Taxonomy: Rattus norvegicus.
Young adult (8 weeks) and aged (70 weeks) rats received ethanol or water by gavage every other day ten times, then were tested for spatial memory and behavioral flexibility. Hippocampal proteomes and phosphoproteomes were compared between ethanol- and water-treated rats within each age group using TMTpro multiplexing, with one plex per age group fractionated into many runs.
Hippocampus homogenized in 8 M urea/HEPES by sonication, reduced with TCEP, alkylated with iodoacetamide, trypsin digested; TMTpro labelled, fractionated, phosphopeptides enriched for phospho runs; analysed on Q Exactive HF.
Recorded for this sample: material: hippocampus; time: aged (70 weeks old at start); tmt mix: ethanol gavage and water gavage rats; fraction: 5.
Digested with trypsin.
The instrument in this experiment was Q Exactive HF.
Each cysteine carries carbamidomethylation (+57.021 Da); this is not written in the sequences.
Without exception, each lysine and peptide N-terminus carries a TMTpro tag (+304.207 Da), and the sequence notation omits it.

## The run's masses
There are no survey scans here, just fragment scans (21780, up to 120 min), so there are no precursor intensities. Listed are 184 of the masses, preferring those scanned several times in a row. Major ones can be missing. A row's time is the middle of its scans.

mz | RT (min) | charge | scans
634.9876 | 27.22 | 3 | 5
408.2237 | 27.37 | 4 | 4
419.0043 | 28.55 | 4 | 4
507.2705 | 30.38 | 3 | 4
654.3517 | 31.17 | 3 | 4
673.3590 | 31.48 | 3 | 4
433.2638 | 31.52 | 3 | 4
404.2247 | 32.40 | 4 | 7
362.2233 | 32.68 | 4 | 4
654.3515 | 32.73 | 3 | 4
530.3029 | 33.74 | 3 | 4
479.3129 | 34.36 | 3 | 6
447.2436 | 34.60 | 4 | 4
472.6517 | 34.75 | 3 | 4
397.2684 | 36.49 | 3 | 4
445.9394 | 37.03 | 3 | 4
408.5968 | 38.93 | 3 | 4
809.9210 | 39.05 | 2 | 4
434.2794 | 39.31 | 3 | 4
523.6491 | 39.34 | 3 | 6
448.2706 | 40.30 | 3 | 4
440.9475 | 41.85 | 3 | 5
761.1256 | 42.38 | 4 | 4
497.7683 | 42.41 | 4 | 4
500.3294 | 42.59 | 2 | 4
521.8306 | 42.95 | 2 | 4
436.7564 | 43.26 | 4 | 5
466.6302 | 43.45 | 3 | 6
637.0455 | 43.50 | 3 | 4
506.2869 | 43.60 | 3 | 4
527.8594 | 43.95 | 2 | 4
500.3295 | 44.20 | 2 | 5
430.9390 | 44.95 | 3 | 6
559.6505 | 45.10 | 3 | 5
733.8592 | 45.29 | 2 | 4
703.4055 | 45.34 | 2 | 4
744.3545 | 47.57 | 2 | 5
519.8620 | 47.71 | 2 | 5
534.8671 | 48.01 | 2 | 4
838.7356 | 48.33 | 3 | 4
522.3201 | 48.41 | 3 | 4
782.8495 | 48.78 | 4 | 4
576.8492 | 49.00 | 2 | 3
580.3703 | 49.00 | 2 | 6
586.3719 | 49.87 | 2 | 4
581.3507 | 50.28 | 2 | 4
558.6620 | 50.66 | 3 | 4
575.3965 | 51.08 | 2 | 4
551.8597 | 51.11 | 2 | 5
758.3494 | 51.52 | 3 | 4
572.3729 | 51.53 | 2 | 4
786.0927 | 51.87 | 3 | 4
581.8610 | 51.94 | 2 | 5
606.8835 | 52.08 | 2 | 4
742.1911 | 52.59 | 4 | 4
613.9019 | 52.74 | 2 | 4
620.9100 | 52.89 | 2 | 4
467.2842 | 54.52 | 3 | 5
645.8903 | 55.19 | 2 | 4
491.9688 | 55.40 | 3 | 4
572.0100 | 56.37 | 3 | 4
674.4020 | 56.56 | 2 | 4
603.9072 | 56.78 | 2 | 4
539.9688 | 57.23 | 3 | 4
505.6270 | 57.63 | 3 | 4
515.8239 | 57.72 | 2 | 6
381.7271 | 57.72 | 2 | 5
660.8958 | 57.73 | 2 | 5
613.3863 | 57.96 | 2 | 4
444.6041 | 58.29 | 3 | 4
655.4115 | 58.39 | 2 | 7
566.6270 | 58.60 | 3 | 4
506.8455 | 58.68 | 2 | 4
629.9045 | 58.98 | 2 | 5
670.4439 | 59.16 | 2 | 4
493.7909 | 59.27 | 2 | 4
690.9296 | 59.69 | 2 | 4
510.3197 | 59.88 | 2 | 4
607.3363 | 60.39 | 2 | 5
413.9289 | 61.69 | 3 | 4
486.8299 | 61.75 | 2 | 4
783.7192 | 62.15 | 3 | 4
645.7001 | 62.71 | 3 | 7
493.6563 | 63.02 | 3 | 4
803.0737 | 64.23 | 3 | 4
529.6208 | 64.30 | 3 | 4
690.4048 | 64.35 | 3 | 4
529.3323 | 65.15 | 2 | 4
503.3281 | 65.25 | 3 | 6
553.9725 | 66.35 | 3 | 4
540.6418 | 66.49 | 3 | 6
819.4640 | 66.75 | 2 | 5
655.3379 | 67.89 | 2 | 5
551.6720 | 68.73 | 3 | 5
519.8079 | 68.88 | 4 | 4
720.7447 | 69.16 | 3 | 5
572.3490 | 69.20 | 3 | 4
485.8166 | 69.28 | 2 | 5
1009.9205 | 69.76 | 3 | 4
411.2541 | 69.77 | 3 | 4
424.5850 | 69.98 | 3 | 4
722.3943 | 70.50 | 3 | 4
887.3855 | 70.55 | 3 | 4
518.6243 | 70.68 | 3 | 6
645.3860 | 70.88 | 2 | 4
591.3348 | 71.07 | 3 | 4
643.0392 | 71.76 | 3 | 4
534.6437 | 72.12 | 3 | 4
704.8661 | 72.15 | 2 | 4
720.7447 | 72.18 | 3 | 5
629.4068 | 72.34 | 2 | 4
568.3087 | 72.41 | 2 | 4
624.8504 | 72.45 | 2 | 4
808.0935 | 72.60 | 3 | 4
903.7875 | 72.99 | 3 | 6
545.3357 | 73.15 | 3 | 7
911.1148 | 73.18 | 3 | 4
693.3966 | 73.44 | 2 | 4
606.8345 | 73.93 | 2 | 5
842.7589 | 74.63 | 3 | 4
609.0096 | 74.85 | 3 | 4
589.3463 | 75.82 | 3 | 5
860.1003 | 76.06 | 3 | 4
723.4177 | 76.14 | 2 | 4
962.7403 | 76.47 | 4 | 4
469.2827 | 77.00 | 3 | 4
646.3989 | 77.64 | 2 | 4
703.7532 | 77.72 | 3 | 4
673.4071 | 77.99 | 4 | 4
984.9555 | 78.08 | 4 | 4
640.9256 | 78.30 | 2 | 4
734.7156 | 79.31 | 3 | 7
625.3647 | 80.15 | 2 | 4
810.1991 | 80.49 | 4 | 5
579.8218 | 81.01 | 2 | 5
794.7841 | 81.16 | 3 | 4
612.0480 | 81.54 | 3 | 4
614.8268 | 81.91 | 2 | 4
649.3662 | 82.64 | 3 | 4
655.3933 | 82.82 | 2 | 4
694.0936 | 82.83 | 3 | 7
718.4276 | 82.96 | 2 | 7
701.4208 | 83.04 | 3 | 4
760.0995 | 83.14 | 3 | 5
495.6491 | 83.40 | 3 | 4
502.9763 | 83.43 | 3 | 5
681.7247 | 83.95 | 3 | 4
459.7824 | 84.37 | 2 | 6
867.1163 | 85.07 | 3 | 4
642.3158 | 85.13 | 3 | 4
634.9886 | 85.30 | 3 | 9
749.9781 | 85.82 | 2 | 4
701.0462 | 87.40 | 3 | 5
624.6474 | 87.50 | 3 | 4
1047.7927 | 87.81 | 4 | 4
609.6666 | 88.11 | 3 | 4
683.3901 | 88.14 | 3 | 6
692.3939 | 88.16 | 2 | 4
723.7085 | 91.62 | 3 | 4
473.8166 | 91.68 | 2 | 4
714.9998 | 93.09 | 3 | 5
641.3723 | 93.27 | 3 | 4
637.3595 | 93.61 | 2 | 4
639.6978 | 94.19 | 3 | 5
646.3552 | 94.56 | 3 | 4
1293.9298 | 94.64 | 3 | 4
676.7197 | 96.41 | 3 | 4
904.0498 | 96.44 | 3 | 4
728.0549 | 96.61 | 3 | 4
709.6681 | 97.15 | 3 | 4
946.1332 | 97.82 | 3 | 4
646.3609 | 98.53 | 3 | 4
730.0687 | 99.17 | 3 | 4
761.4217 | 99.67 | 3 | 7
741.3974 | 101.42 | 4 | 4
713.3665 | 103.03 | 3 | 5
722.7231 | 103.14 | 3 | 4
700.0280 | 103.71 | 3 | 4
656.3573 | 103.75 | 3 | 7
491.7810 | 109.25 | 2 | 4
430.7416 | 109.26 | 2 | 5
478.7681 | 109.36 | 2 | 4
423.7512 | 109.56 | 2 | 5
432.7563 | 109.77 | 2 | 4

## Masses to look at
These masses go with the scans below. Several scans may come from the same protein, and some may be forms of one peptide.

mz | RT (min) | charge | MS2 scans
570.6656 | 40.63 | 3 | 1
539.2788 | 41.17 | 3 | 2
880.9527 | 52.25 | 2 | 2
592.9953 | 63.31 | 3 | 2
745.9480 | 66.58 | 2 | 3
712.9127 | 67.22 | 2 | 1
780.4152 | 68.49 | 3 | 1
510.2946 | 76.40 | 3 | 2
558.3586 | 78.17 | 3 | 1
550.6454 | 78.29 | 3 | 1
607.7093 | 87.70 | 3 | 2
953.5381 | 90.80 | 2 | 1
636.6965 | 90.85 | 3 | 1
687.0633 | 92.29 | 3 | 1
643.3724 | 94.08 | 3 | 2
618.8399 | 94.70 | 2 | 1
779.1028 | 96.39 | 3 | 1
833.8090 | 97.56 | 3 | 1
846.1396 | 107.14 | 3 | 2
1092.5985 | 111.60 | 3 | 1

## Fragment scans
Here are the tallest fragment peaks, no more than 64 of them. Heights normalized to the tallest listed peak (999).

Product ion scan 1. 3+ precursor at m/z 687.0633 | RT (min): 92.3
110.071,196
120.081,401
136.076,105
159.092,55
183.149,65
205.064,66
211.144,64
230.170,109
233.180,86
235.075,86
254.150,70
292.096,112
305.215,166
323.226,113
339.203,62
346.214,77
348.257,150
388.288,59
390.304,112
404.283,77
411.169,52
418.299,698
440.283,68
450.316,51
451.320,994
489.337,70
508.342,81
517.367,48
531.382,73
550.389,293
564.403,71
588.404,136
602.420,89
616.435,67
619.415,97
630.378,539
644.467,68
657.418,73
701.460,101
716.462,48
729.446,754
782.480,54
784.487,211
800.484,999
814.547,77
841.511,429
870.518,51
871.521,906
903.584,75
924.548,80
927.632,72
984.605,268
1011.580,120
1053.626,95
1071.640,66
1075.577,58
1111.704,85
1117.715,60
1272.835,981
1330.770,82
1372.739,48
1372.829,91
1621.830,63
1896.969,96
Top candidate: IPDVAALSM[Oxidation]GFSVK [confident]
Source protein: Renin receptor (Atp6ap2, Q6AXS4)
What each peak is:
ion	m/z
y1	451.32
y2	550.39
y4	784.49
y5	841.51
y7	1075.58
b1	418.30
b3	630.38
b4	729.45
b5	800.48
b6	871.52
b7	984.61
b8	1071.64
y3-H2O	619.42
y6-CH4SO	924.55
y7-CH4SO	1011.58
b5-H2O	782.48
b8-H2O	1053.63
a1	390.30
internal M[Oxidation]G	205.06
internal SM[Oxidation]	235.08
internal SM[Oxidation]G	292.10
immonium F	120.08
tag ion	305.22

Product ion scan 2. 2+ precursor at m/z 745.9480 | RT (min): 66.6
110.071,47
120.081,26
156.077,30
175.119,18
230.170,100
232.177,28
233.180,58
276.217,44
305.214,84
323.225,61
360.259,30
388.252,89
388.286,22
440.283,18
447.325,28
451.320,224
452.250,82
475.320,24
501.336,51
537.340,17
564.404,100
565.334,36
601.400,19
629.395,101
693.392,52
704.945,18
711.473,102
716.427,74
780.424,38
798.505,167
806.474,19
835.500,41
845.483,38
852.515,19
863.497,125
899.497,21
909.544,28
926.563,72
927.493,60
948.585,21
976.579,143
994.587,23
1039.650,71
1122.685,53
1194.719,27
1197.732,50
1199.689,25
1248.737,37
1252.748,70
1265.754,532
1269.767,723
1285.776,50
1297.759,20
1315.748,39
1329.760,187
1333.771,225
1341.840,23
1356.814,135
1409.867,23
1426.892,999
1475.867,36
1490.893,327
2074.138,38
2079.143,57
Top candidate: M[Oxidation]LQSFIK [confident]
Source protein: ATP synthase subunit ATP5MPL, mitochondrial (Atp5mpl, D3Z9R8)
What each peak is:
ion	m/z
y1	451.32
y2	564.40
y3	711.47
y4	798.51
y5	926.56
y6	1039.65
b1	452.25
b2	565.33
b3	693.39
b4	780.42
b5	927.49
y5-NH3	909.54
b2-CH4SO	501.34
b3-CH4SO	629.40
b4-CH4SO	716.43
b5-CH4SO	863.50
b6-CH4SO	976.58
a2	537.34
a5	899.50
p	1490.89
immonium F	120.08
tag ion	305.21

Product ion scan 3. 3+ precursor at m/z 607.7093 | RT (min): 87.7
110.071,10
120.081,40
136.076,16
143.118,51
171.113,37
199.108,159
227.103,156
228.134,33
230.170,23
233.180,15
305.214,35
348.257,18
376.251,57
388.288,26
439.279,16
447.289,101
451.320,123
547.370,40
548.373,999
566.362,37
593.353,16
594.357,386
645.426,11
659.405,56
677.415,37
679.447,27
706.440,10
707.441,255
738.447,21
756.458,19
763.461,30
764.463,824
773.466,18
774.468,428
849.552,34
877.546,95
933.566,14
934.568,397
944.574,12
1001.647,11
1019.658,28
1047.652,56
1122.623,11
Top candidate: AAFIGIGLPEPK [confident]
Source protein: Dihydropyrimidine dehydrogenase [NADP(+)] (Dpyd, O89000)
What each peak is:
ion	m/z
y1	451.32
y2	548.37
y3	677.42
y4	774.47
y6	944.57
b1	376.25
b2	447.29
b3	594.36
b4	707.44
b5	764.46
b6	877.55
b7	934.57
b8	1047.65
y3-H2O	659.41
y4-H2O	756.46
a1	348.26
a3	566.36
a4	679.45
a6	849.55
a8	1019.66
internal IG-CO	143.12
internal IG	171.11
internal PE-CO	199.11
internal PE	227.10
internal GIG	228.13
immonium F	120.08
tag ion	305.21

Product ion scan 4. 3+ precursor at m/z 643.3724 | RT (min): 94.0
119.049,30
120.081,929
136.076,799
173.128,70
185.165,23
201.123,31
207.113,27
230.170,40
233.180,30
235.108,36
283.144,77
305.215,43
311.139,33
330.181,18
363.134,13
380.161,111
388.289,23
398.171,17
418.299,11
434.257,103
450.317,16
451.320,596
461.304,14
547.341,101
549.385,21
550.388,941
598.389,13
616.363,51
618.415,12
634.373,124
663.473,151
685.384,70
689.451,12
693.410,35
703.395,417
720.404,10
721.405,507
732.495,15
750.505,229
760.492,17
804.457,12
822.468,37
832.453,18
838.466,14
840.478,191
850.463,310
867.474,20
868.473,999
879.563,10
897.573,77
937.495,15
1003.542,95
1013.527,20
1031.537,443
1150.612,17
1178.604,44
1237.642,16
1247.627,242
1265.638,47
Top candidate: ELSSFYFSIVK [confident]
Source protein: Isoleucine--tRNA ligase, mitochondrial (Iars2, A0A0G2K261)
What each peak is:
ion	m/z
y1	451.32
y2	550.39
y3	663.47
y4	750.51
y5	897.57
b1	434.26
b2	547.34
b3	634.37
b4	721.41
b5	868.47
b6	1031.54
b7	1178.60
b8	1265.64
y4-H2O	732.50
y5-H2O	879.56
b3-H2O	616.36
b4-H2O	703.40
b5-H2O	850.46
b6-H2O	1013.53
b8-H2O	1247.63
a4	693.41
a5	840.48
a6	1003.54
a7	1150.61
a8	1237.64
internal LS-CO	173.13
internal LS	201.12
internal SF-CO	207.11
internal SF	235.11
internal FY-CO	283.14
internal FY	311.14
internal SFY-H2O	380.16
internal SFY	398.17
immonium F	120.08
immonium Y	136.08
tag ion	305.22

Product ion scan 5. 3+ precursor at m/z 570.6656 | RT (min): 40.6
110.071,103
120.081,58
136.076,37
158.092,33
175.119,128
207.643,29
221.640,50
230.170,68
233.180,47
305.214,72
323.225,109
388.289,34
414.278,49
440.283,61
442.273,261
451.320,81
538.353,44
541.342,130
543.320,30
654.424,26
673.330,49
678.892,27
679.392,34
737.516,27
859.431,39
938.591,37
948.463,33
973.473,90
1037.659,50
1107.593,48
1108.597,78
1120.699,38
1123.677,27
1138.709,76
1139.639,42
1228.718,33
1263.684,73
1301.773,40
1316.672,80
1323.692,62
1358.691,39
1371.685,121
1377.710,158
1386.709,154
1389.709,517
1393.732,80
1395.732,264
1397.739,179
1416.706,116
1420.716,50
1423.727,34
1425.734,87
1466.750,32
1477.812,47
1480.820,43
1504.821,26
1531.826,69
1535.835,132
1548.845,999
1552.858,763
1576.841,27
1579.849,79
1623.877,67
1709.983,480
Top candidate: KNSVTYSFR [fairly confident]
Source protein: IQ motif and SEC7 domain-containing protein 1 (Iqsec1, A0A0G2JUG7)
What each peak is:
ion	m/z
y1	175.12
y5	673.33
y7	859.43
y8	973.47
b1	737.52
b3	938.59
b4	1037.66
b5	1138.71
b6	1301.77
y1-NH3	158.09
b5-H2O	1120.70
p	1709.98
immonium F	120.08
immonium Y	136.08
tag ion	305.21

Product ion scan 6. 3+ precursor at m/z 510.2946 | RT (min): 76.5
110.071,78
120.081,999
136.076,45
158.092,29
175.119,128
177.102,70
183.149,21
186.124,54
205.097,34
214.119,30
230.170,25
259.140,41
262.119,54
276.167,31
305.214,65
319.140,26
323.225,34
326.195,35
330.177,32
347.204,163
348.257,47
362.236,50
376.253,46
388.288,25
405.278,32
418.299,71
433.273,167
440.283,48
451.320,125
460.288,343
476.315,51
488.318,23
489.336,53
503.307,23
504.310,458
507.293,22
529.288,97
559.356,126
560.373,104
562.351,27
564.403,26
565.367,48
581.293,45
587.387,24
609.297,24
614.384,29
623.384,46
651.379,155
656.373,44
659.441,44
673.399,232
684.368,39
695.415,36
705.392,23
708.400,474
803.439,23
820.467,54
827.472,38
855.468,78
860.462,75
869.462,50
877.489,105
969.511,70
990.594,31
Top candidate: GAAFGFNVIATR as its M+1 isotope [confident]
Source protein: Ecm29 proteasome adaptor and scaffold (Ecpas, A0A8I6A123)
What each peak is:
ion	m/z
y1	175.12
y2	276.17
y3	347.20
y4	460.29
y5	559.36
y6	673.40
y7	820.47
y8	877.49
b1	362.24
b2	433.27
b3	504.31
b4	651.38
b5	708.40
b6	855.47
b7	969.51
y1-NH3	158.09
y2-NH3	259.14
y3-NH3	330.18
y6-NH3	656.37
y7-NH3	803.44
y8-NH3	860.46
a2	405.28
a3	476.32
a4	623.38
a6	827.47
internal FG-CO	177.10
internal NV-CO	186.12
internal FG	205.10
internal NV	214.12
internal FN	262.12
internal GFN	319.14
immonium F	120.08
tag ion	305.21

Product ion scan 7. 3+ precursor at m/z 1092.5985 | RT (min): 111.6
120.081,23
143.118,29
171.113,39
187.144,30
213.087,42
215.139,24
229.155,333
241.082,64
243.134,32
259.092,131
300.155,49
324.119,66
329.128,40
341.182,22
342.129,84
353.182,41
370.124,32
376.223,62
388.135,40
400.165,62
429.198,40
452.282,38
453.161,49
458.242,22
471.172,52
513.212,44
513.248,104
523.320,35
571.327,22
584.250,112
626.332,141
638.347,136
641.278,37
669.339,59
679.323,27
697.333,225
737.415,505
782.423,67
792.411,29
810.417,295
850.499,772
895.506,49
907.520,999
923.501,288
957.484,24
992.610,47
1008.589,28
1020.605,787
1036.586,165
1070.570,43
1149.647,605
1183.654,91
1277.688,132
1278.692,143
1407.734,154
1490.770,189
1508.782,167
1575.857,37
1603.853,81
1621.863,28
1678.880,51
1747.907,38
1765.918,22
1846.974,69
Top candidate: FADVLGLEEETLGSVPSPACALLLLFPL [confident]
Source protein: Ubiquitin carboxyl-terminal hydrolase isozyme L1 (Uchl1, Q00981)
What each peak is:
ion	m/z
y2	229.16
y3	376.22
b1	452.28
b2	523.32
b3	638.35
b4	737.42
b5	850.50
b6	907.52
b7	1020.61
b8	1149.65
b9	1278.69
b10	1407.73
b11	1508.78
b12	1621.86
b13	1678.88
b14	1765.92
b11-H2O	1490.77
b12-H2O	1603.85
b14-H2O	1747.91
b15-H2O	1846.97
a7	992.61
internal LG-CO	143.12
internal LG	171.11
internal TL-CO	187.14
internal TL	215.14
internal EE-H2O	241.08
internal LE	243.13
internal EE	259.09
internal GLE	300.16
internal PAC	329.13
internal GSVP	341.18
internal PSPA	353.18
internal EEE-H2O	370.12
internal EEE	388.14
internal PACA	400.17
internal GLEE	429.20
internal CALL	458.24
internal PSPAC	513.21
internal PACAL	513.25
internal PSPACA	584.25
internal PACALL	626.33
immonium F	120.08

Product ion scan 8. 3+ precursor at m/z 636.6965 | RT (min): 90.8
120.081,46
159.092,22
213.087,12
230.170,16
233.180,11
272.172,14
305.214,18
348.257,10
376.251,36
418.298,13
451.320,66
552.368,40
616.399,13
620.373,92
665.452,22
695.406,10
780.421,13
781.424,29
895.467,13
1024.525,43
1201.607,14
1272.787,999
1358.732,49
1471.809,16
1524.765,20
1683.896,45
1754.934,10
Top candidate: AFEAGWGFALTK as its M+2 isotope [fairly confident]
Source protein: Dihydropyrimidine dehydrogenase [NADP(+)] (Dpyd, O89000)
What each peak is:
ion	m/z
y1	451.32
y2	552.37
y3	665.45
b1	376.25
b5	780.42
a1	348.26
immonium F	120.08
immonium W	159.09
tag ion	305.21
b5 M+1	781.42

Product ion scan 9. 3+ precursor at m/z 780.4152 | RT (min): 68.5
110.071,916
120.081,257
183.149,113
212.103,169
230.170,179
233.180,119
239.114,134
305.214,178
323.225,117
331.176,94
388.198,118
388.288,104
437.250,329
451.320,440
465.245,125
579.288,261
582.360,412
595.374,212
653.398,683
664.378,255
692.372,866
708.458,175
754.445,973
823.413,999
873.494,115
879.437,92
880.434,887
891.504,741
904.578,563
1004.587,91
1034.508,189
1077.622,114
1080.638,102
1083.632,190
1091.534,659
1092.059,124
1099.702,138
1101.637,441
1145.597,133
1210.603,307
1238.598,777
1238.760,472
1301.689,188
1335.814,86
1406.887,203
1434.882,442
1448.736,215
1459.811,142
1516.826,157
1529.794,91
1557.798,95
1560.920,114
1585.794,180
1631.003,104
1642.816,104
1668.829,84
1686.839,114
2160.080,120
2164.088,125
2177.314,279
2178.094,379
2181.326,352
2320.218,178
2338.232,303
Top candidate: CNIMGPGGFPIHTAMK [confident]
Source protein: 85/88 kDa calcium-independent phospholipase A2 (Pla2g6, P97570)
What each peak is:
ion	m/z
y1	451.32
y2	582.36
y3	653.40
y4	754.45
y5	891.50
y6	1004.59
y7	1101.64
y11	1459.81
y12	1516.83
b1	465.25
b2	579.29
b3	692.37
b4	823.41
b5	880.43
b7	1034.51
b8	1091.53
b9	1238.60
b11	1448.74
b12	1585.79
b13	1686.84
b14++	879.44
y5-H2O	873.49
y7-H2O	1083.63
b13-H2O	1668.83
a1	437.25
a3	664.38
a9	1210.60
a12	1557.80
internal GPG	212.10
internal HT	239.11
immonium H	110.07
immonium F	120.08
tag ion	305.21

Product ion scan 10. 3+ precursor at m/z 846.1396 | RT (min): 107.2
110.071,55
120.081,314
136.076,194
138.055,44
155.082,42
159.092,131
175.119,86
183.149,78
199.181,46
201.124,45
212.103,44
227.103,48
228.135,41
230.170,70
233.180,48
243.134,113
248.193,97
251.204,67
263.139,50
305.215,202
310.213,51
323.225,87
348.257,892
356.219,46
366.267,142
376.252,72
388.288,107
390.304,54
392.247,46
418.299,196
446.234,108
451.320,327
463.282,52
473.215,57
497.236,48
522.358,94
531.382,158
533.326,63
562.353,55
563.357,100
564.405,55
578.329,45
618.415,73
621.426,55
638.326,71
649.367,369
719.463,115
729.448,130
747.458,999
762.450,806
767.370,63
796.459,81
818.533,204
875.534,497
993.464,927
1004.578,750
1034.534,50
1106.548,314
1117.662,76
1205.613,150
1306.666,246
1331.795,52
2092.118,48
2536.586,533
Top candidate: CLALLELLTVLPEEFQTSR [fairly confident]
Source protein: Importin-13 (Ipo13, Q9JM04)
What each peak is:
ion	m/z
y1	175.12
y5	638.33
y6	767.37
y8	993.46
y8++	497.24
y9	1106.55
y10	1205.61
y11	1306.67
b2	578.33
b3	649.37
b4	762.45
b5	875.53
b6	1004.58
b7	1117.66
b9	1331.80
internal TV	201.12
internal PE	227.10
internal LE	243.13
internal VLP	310.21
internal LLE	356.22
immonium F	120.08
tag ion	305.22

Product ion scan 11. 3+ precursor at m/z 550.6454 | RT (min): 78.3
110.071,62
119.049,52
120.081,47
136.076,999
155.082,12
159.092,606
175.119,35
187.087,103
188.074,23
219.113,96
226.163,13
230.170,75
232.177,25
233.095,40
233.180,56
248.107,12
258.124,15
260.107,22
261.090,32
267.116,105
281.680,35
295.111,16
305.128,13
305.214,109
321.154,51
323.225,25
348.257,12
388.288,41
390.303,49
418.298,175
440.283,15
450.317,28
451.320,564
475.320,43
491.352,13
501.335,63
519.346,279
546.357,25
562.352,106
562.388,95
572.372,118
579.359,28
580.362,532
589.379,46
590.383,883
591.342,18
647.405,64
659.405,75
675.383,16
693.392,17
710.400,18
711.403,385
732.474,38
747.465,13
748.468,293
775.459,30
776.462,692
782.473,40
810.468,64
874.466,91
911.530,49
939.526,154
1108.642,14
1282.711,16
Top candidate: LTAWYMEK [confident]
Source protein: Ecm29 proteasome adaptor and scaffold (Ecpas, A0A8I6A123)
What each peak is:
ion	m/z
y1	451.32
y1++	226.16
y2	580.36
y3	711.40
y4	874.47
b1	418.30
b2	519.35
b3	590.38
b4	776.46
b5	939.53
y2-H2O	562.35
y2-H2O++	281.68
y3-H2O	693.39
b2-H2O	501.34
b3-H2O	572.37
a1	390.30
a2	491.35
a3	562.39
a4	748.47
a5	911.53
internal ME-CO	233.10
internal AW	258.12
internal ME	261.09
internal YM-CO	267.12
internal YM	295.11
immonium Y	136.08
immonium W	159.09
tag ion	305.21

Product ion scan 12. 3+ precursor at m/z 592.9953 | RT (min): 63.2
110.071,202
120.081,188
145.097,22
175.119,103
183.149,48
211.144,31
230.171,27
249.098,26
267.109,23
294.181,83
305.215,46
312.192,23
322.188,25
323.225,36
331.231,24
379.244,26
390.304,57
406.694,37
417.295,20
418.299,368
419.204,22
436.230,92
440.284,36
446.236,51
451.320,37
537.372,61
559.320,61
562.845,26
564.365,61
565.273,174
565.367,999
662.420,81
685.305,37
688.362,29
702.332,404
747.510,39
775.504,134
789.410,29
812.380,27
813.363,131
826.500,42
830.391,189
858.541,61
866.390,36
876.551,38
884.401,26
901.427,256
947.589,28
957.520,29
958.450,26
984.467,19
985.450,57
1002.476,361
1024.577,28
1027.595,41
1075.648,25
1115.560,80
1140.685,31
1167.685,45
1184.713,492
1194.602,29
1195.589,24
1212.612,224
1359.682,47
Top candidate: LFPLTAQHENFR [confident]
Source protein: Ubiquitin carboxyl-terminal hydrolase isozyme L1 (Uchl1, Q00981)
What each peak is:
ion	m/z
y1	175.12
y2	322.19
y3	436.23
y4	565.27
y5	702.33
y6	830.39
y7	901.43
y8	1002.48
y9	1115.56
y10	1212.61
y11	1359.68
b1	418.30
b2	565.37
b3	662.42
b4	775.50
b5	876.55
b6	947.59
b7	1075.65
y3-NH3	419.20
y5-NH3	685.31
y6-H2O	812.38
y6-NH3	813.36
y6-H2O++	406.69
y7-NH3	884.40
y8-H2O	984.47
y8-NH3	985.45
y10-H2O	1194.60
y10-NH3	1195.59
b5-H2O	858.54
a1	390.30
a2	537.37
a4	747.51
internal PL-CO	183.15
internal PL	211.14
internal HE-H2O	249.10
internal HE	267.11
internal PLT-H2O	294.18
internal PLT	312.19
immonium H	110.07
immonium F	120.08
tag ion	305.22

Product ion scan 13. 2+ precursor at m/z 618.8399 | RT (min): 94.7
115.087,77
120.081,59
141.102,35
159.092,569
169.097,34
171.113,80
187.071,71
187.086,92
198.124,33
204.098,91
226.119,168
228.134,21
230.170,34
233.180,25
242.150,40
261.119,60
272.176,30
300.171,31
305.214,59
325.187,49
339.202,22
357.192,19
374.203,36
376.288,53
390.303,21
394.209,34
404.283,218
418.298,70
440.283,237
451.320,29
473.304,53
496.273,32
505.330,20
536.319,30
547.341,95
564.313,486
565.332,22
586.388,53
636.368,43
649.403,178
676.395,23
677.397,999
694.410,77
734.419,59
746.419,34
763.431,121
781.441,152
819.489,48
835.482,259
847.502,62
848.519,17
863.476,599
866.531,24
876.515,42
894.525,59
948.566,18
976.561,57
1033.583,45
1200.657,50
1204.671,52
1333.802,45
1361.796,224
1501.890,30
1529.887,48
Top candidate: VCLWLGAN [confident]
Source protein: Prefoldin subunit 3 (Vbp1, A6KU95)
What each peak is:
ion	m/z
y2	204.10
y3	261.12
y4	374.20
b1	404.28
b2	564.31
b3	677.40
b4	863.48
b5	976.56
b6	1033.58
y2-NH3	187.07
a1	376.29
a2	536.32
a3	649.40
a4	835.48
a5	948.57
internal LG	171.11
internal LGA	242.15
internal LW-CO	272.18
internal LW	300.17
internal WLG	357.19
immonium W	159.09
tag ion	305.21

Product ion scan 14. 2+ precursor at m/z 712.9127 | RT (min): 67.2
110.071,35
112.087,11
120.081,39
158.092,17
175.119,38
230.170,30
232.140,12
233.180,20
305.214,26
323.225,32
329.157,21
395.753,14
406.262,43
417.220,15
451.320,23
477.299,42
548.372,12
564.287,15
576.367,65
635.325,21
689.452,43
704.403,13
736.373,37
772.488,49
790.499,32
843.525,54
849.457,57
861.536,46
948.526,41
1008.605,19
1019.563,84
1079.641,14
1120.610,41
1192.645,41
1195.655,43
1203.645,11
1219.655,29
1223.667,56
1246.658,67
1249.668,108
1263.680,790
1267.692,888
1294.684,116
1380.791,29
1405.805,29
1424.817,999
Top candidate: TAVLTAFANGR [confident]
Source protein: Actin-like protein 6B (Actl6b, P86173)
What each peak is:
ion	m/z
y1	175.12
y2	232.14
y4	417.22
y5	564.29
y6	635.33
y7	736.37
y8	849.46
y9	948.53
y10	1019.56
b1	406.26
b2	477.30
b3	576.37
b4	689.45
b5	790.50
b6	861.54
b7	1008.61
b8	1079.64
y1-NH3	158.09
y3-NH3	329.16
b5-H2O	772.49
b6-H2O	843.53
a3	548.37
p-NH3++	704.40
p	1424.82
immonium R-NH3	112.09
immonium F	120.08
tag ion	305.21

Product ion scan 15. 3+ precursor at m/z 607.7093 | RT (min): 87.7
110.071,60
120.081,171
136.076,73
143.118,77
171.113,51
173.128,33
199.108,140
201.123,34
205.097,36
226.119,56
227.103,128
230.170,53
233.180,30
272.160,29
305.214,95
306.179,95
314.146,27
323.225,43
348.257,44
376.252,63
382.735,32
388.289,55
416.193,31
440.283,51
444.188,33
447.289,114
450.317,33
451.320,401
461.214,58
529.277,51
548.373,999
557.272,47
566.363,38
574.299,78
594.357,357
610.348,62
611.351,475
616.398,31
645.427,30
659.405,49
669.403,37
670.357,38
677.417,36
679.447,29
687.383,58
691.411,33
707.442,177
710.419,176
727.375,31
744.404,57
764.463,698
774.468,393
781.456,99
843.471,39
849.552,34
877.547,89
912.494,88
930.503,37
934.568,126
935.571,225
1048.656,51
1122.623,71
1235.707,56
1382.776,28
Same precursor as scan 3 and at about the same time. The peaks in common include scan 3's b4, b5, b6, b7, y1, y2, y3 and y4.
Top candidate: AAFIGIGLPEPK [confident]
Source protein: Dihydropyrimidine dehydrogenase [NADP(+)] (Dpyd, O89000)
What each peak is:
ion	m/z
y1	451.32
y2	548.37
y3	677.42
y4	774.47
b1	376.25
b2	447.29
b3	594.36
b4	707.44
b5	764.46
b6	877.55
b7	934.57
y3-H2O	659.41
a1	348.26
a3	566.36
a4	679.45
a6	849.55
internal IG-CO	143.12
internal IG	171.11
internal PE-CO	199.11
internal PE	227.10
immonium F	120.08
tag ion	305.21

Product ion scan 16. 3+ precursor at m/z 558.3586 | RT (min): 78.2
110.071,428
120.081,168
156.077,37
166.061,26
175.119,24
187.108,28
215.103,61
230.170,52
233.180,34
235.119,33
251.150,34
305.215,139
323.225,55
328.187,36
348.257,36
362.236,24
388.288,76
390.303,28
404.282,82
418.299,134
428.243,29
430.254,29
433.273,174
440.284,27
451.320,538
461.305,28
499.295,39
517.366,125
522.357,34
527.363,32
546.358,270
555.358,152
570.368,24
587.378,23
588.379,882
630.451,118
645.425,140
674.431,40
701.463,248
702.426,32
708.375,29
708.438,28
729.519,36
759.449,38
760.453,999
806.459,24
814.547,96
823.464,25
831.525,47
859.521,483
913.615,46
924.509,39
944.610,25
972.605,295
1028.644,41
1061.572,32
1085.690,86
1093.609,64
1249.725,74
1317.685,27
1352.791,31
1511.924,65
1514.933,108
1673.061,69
Top candidate: QLVDVLLHK [confident]
Source protein: Importin-13 (Ipo13, Q9JM04)
What each peak is:
ion	m/z
y1	451.32
y2	588.38
y3	701.46
y4	814.55
y5	913.62
y6	1028.64
b1	433.27
b2	546.36
b3	645.43
b4	760.45
b5	859.52
b6	972.61
b7	1085.69
y2-H2O	570.37
y7-H2O++	555.36
a5	831.53
a6	944.61
p	1673.06
internal VD-CO	187.11
internal VD	215.10
internal LH	251.15
internal LVD	328.19
immonium H	110.07
tag ion	305.22

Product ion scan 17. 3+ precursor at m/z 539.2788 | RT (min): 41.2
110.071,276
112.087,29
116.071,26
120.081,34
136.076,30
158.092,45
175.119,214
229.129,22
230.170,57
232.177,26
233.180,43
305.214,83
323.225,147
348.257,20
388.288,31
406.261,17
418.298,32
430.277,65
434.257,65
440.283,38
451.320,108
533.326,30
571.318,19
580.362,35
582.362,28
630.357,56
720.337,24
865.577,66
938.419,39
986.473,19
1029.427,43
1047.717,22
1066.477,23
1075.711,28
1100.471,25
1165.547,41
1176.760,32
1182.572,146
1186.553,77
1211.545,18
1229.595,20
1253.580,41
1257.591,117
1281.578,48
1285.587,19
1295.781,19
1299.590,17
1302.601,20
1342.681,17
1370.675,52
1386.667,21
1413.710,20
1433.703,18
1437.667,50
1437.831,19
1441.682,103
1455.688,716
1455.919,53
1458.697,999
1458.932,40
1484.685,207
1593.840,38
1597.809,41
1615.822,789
Top candidate: EVQSSEAEALAR + a sodium ion in place of a proton (+21.982 Da) (site open) [fairly confident]
Source protein: DIRAS family GTPase 2 (Diras2, A0A8I5ZKR8)
What each peak is:
ion	m/z
y1	175.12
y4	430.28
y6	630.36
y11	1182.57
b1	434.26
b2	533.33
b6	986.47
b8	1186.55
b9	1257.59
b10	1370.68
y1-NH3	158.09
y2-NH3	229.13
y9-NH3	938.42
y10-NH3	1066.48
y11-NH3	1165.55
a1	406.26
a9	1229.60
a10	1342.68
p	1615.82
immonium R-NH3	112.09
tag ion	305.21

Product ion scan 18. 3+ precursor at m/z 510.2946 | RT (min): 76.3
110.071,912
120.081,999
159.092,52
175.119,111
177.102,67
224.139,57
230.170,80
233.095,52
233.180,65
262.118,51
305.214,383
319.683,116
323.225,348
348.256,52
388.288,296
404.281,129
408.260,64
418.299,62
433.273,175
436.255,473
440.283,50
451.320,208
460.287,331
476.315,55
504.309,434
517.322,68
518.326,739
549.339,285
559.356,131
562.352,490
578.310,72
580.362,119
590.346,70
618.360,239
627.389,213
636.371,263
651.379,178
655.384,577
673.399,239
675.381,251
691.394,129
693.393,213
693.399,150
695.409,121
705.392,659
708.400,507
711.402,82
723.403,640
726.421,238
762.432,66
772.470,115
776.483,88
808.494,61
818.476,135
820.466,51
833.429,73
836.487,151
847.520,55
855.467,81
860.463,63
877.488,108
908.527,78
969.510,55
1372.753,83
Top candidate: GAAFGFNVIATR as its M+1 isotope [confident]
Source protein: Ecm29 proteasome adaptor and scaffold (Ecpas, A0A8I6A123)
What each peak is:
ion	m/z
y1	175.12
y4	460.29
y5	559.36
y6	673.40
y7	820.47
y8	877.49
b2	433.27
b3	504.31
b4	651.38
b5	708.40
b6	855.47
b7	969.51
y6-H2O	655.38
y8-NH3	860.46
a3	476.32
immonium F	120.08
tag ion	305.21

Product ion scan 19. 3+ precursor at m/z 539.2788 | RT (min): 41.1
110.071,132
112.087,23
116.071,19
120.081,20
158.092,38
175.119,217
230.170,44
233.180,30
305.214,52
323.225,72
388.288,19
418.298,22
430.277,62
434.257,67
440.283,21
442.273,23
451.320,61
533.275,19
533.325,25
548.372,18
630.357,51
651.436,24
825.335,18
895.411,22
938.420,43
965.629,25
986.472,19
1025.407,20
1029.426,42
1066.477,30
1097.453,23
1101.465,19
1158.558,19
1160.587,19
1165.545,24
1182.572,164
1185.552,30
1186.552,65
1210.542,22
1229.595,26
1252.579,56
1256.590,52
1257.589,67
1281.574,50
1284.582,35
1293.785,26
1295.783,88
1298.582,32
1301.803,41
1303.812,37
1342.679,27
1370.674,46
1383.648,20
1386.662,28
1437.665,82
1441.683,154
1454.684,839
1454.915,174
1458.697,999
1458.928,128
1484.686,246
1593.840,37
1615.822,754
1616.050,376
The same precursor as scan 17 and at about the same time. Recurring here: scan 17's b6, b8, b9, b10, y1, y4, y6 and y11.
Top candidate: EVQSSEAEALAR, carrying a sodium ion in place of a proton (+21.982 Da) at an undetermined site [fairly confident]
Source protein: DIRAS family GTPase 2 (Diras2, A0A8I5ZKR8)
What each peak is:
ion	m/z
y1	175.12
y4	430.28
y6	630.36
y11	1182.57
b1	434.26
b2	533.33
b6	986.47
b8	1186.55
b9	1257.59
b10	1370.67
y1-NH3	158.09
y9-NH3	938.42
y10-NH3	1066.48
y11-NH3	1165.55
a8	1158.56
a9	1229.60
a10	1342.68
p-H2O+++	533.28
p	1615.82
immonium R-NH3	112.09
tag ion	305.21

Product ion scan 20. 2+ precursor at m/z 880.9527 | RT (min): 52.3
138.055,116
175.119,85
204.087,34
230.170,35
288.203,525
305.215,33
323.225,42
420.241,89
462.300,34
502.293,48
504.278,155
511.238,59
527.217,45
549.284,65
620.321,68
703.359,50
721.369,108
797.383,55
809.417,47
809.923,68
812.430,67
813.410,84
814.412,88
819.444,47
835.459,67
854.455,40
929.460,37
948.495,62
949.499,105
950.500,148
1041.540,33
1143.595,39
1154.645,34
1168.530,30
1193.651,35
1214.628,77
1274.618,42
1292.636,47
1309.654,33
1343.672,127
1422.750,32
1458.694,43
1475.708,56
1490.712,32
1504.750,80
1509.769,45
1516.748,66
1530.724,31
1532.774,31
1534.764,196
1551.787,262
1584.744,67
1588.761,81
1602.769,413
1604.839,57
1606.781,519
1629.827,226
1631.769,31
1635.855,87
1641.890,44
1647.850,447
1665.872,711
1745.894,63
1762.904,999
Top candidate: DEATLNPPDTDIR [confident]
Source protein: Neuroligin-2 (Nlgn2, Q62888)
What each peak is:
ion	m/z
y1	175.12
y2	288.20
y4	504.28
y7	813.41
b1	420.24
b2	549.28
b3	620.32
b4	721.37
b6	948.50
b4-H2O	703.36
tag ion	305.22
y7 M+1	814.41

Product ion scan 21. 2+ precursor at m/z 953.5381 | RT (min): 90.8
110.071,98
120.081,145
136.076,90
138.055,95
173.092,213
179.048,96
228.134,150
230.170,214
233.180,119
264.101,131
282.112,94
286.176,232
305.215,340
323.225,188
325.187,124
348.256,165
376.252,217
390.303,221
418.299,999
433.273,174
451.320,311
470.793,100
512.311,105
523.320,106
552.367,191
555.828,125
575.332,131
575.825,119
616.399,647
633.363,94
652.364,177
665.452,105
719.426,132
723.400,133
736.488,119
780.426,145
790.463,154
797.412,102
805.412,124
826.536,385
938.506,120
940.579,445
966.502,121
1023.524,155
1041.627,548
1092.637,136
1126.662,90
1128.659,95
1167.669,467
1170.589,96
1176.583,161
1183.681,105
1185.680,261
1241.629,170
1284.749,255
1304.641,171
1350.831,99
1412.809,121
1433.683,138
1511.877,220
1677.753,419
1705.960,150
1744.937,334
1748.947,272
Top candidate: AFEAGWGFALTK [confident]
Source protein: Dihydropyrimidine dehydrogenase [NADP(+)] (Dpyd, O89000)
What each peak is:
ion	m/z
y1	451.32
y2	552.37
y3	665.45
y4	736.49
y6	940.58
y6++	470.79
y7	1126.66
y8	1183.68
b1	376.25
b2	523.32
b3	652.36
b4	723.40
b5	780.43
b6	966.50
b7	1023.52
b8	1170.59
b9	1241.63
a1	348.26
a6	938.51
internal ALT	286.18
immonium F	120.08
tag ion	305.22

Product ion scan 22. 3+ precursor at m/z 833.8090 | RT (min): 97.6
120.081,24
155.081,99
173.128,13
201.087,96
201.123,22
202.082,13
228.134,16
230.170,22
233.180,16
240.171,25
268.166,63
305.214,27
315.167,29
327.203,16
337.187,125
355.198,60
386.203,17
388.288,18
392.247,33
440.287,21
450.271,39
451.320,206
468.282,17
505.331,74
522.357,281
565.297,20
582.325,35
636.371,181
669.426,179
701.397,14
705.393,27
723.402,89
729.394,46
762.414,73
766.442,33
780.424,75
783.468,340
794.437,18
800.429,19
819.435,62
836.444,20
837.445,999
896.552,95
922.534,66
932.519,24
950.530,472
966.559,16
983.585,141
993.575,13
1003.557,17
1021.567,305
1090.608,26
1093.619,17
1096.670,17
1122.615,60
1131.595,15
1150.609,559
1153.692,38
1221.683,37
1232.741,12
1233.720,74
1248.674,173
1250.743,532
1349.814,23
Top candidate: SLMSGGLAEVPGLSINFAK [confident]
Source protein: Peroxisomal multifunctional enzyme type 2 (Hsd17b4, P97852)
What each peak is:
ion	m/z
y1	451.32
y2	522.36
y3	669.43
y4	783.47
y5	896.55
y6	983.59
y7	1096.67
y8	1153.69
y9	1250.74
y10	1349.81
b1	392.25
b2	505.33
b3	636.37
b4	723.40
b5	780.42
b6	837.45
b7	950.53
b8	1021.57
b9	1150.61
y4-NH3	766.44
y6-NH3	966.56
y9-H2O	1232.74
y9-NH3	1233.72
b4-H2O	705.39
b5-H2O	762.41
b6-H2O	819.44
b8-H2O	1003.56
a7	922.53
a8	993.58
a9	1122.62
internal PG	155.08
internal LS-CO	173.13
internal AE	201.09
internal LS	201.12
internal SGG	202.08
internal IN	228.13
internal PGL	268.17
internal SIN	315.17
internal PGLS	355.20
internal PGLSI	468.28
internal PGLSIN	582.33
immonium F	120.08
tag ion	305.21

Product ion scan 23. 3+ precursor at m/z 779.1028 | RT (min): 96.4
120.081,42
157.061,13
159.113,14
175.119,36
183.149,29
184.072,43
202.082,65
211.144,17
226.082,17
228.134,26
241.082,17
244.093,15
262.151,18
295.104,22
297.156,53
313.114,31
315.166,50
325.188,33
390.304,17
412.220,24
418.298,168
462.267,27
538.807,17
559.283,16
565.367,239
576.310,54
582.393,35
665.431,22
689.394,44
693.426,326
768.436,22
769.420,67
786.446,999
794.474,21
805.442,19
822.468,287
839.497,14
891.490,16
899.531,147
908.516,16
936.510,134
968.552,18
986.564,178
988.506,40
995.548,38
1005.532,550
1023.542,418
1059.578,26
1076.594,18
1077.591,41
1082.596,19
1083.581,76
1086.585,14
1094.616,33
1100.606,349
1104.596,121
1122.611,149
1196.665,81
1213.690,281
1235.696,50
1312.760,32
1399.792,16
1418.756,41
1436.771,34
Top candidate: LFQENSVLNSLPLNSLSR [confident]
Source protein: Renin receptor (Atp6ap2, Q6AXS4)
What each peak is:
ion	m/z
y1	175.12
y2	262.15
y4	462.27
y5	576.31
y6	689.39
y7	786.45
y8	899.53
y9	986.56
y10	1100.61
y11	1213.69
y12	1312.76
y13	1399.79
b1	418.30
b2	565.37
b3	693.43
b4	822.47
b5	936.51
b6	1023.54
b7	1122.61
b8	1235.70
b10	1436.77
y5-NH3	559.28
y7-H2O	768.44
y7-NH3	769.42
y9-H2O	968.55
y10-H2O	1082.60
y10-NH3	1083.58
y11-NH3	1196.67
b4-NH3	805.44
b6-H2O	1005.53
b7-H2O	1104.60
b10-H2O	1418.76
a1	390.30
a3	665.43
a4	794.47
a5	908.52
a6	995.55
a7	1094.62
internal LP-CO	183.15
internal NS-H2O	184.07
internal NS	202.08
internal LP	211.14
internal EN-H2O	226.08
internal LN	228.13
internal EN	244.09
internal LNS-H2O	297.16
internal LNS	315.17
internal PLN	325.19
internal NSLP	412.22
immonium F	120.08

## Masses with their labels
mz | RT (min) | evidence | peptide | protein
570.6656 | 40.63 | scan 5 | KNSVTYSFR | Iqsec1
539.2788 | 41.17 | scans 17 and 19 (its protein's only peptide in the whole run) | EVQSSEAEALAR plus a sodium ion in place of a proton (+21.982 Da), site not determined | Diras2 (rests on one peptide)
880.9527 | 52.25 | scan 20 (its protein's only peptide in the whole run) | DEATLNPPDTDIR | Nlgn2 (rests on one peptide)
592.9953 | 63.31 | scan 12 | LFPLTAQHENFR | Uchl1
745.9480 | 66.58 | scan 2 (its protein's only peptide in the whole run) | M[Oxidation]LQSFIK | Atp5mpl (rests on one peptide)
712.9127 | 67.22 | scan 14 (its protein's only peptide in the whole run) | TAVLTAFANGR | Actl6b (rests on one peptide)
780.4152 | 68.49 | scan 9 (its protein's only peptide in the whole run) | CNIMGPGGFPIHTAMK | Pla2g6 (rests on one peptide)
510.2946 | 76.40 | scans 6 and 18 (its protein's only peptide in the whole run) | GAAFGFNVIATR as its M+1 isotope | Ecpas (rests on one peptide)
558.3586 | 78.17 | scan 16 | QLVDVLLHK | Ipo13
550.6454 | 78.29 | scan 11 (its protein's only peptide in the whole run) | LTAWYMEK | Ecpas (rests on one peptide)
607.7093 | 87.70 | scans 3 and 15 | AAFIGIGLPEPK | Dpyd
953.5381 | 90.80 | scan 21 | AFEAGWGFALTK | Dpyd
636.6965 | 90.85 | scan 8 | AFEAGWGFALTK as its M+2 isotope | Dpyd
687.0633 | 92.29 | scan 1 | IPDVAALSM[Oxidation]GFSVK | Atp6ap2
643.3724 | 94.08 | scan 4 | ELSSFYFSIVK | Iars2
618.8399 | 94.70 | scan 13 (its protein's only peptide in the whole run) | VCLWLGAN | Vbp1 (rests on one peptide)
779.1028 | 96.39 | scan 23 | LFQENSVLNSLPLNSLSR | Atp6ap2
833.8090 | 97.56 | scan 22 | SLMSGGLAEVPGLSINFAK | Hsd17b4
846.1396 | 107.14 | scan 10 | CLALLELLTVLPEEFQTSR | Ipo13
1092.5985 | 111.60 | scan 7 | FADVLGLEEETLGSVPSPACALLLLFPL | Uchl1

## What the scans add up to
- Scans 1 and 23: 2 peptides of Renin receptor (Atp6ap2, Q6AXS4). These scans cover residues 43-56 and 159-176 of its 350 residues.
- Scans 3, 8, 15 and 21: 2 peptides of Dihydropyrimidine dehydrogenase [NADP(+)] (Dpyd, O89000). These scans cover residues 278-289 and 563-574 of its 1025 residues.
- Scans 6, 11 and 18: 2 peptides of Ecm29 proteasome adaptor and scaffold (Ecpas, A0A8I6A123). These scans cover residues 1139-1150 and 1482-1489 of its 1884 residues.
- Scans 7 and 12: 2 peptides of Ubiquitin carboxyl-terminal hydrolase isozyme L1 (Uchl1, Q00981). These scans cover residues 28-63 of its 223 residues.
- Scans 10 and 16: 2 peptides of Importin-13 (Ipo13, Q9JM04). These scans cover residues 163-181 and 392-400 of its 963 residues.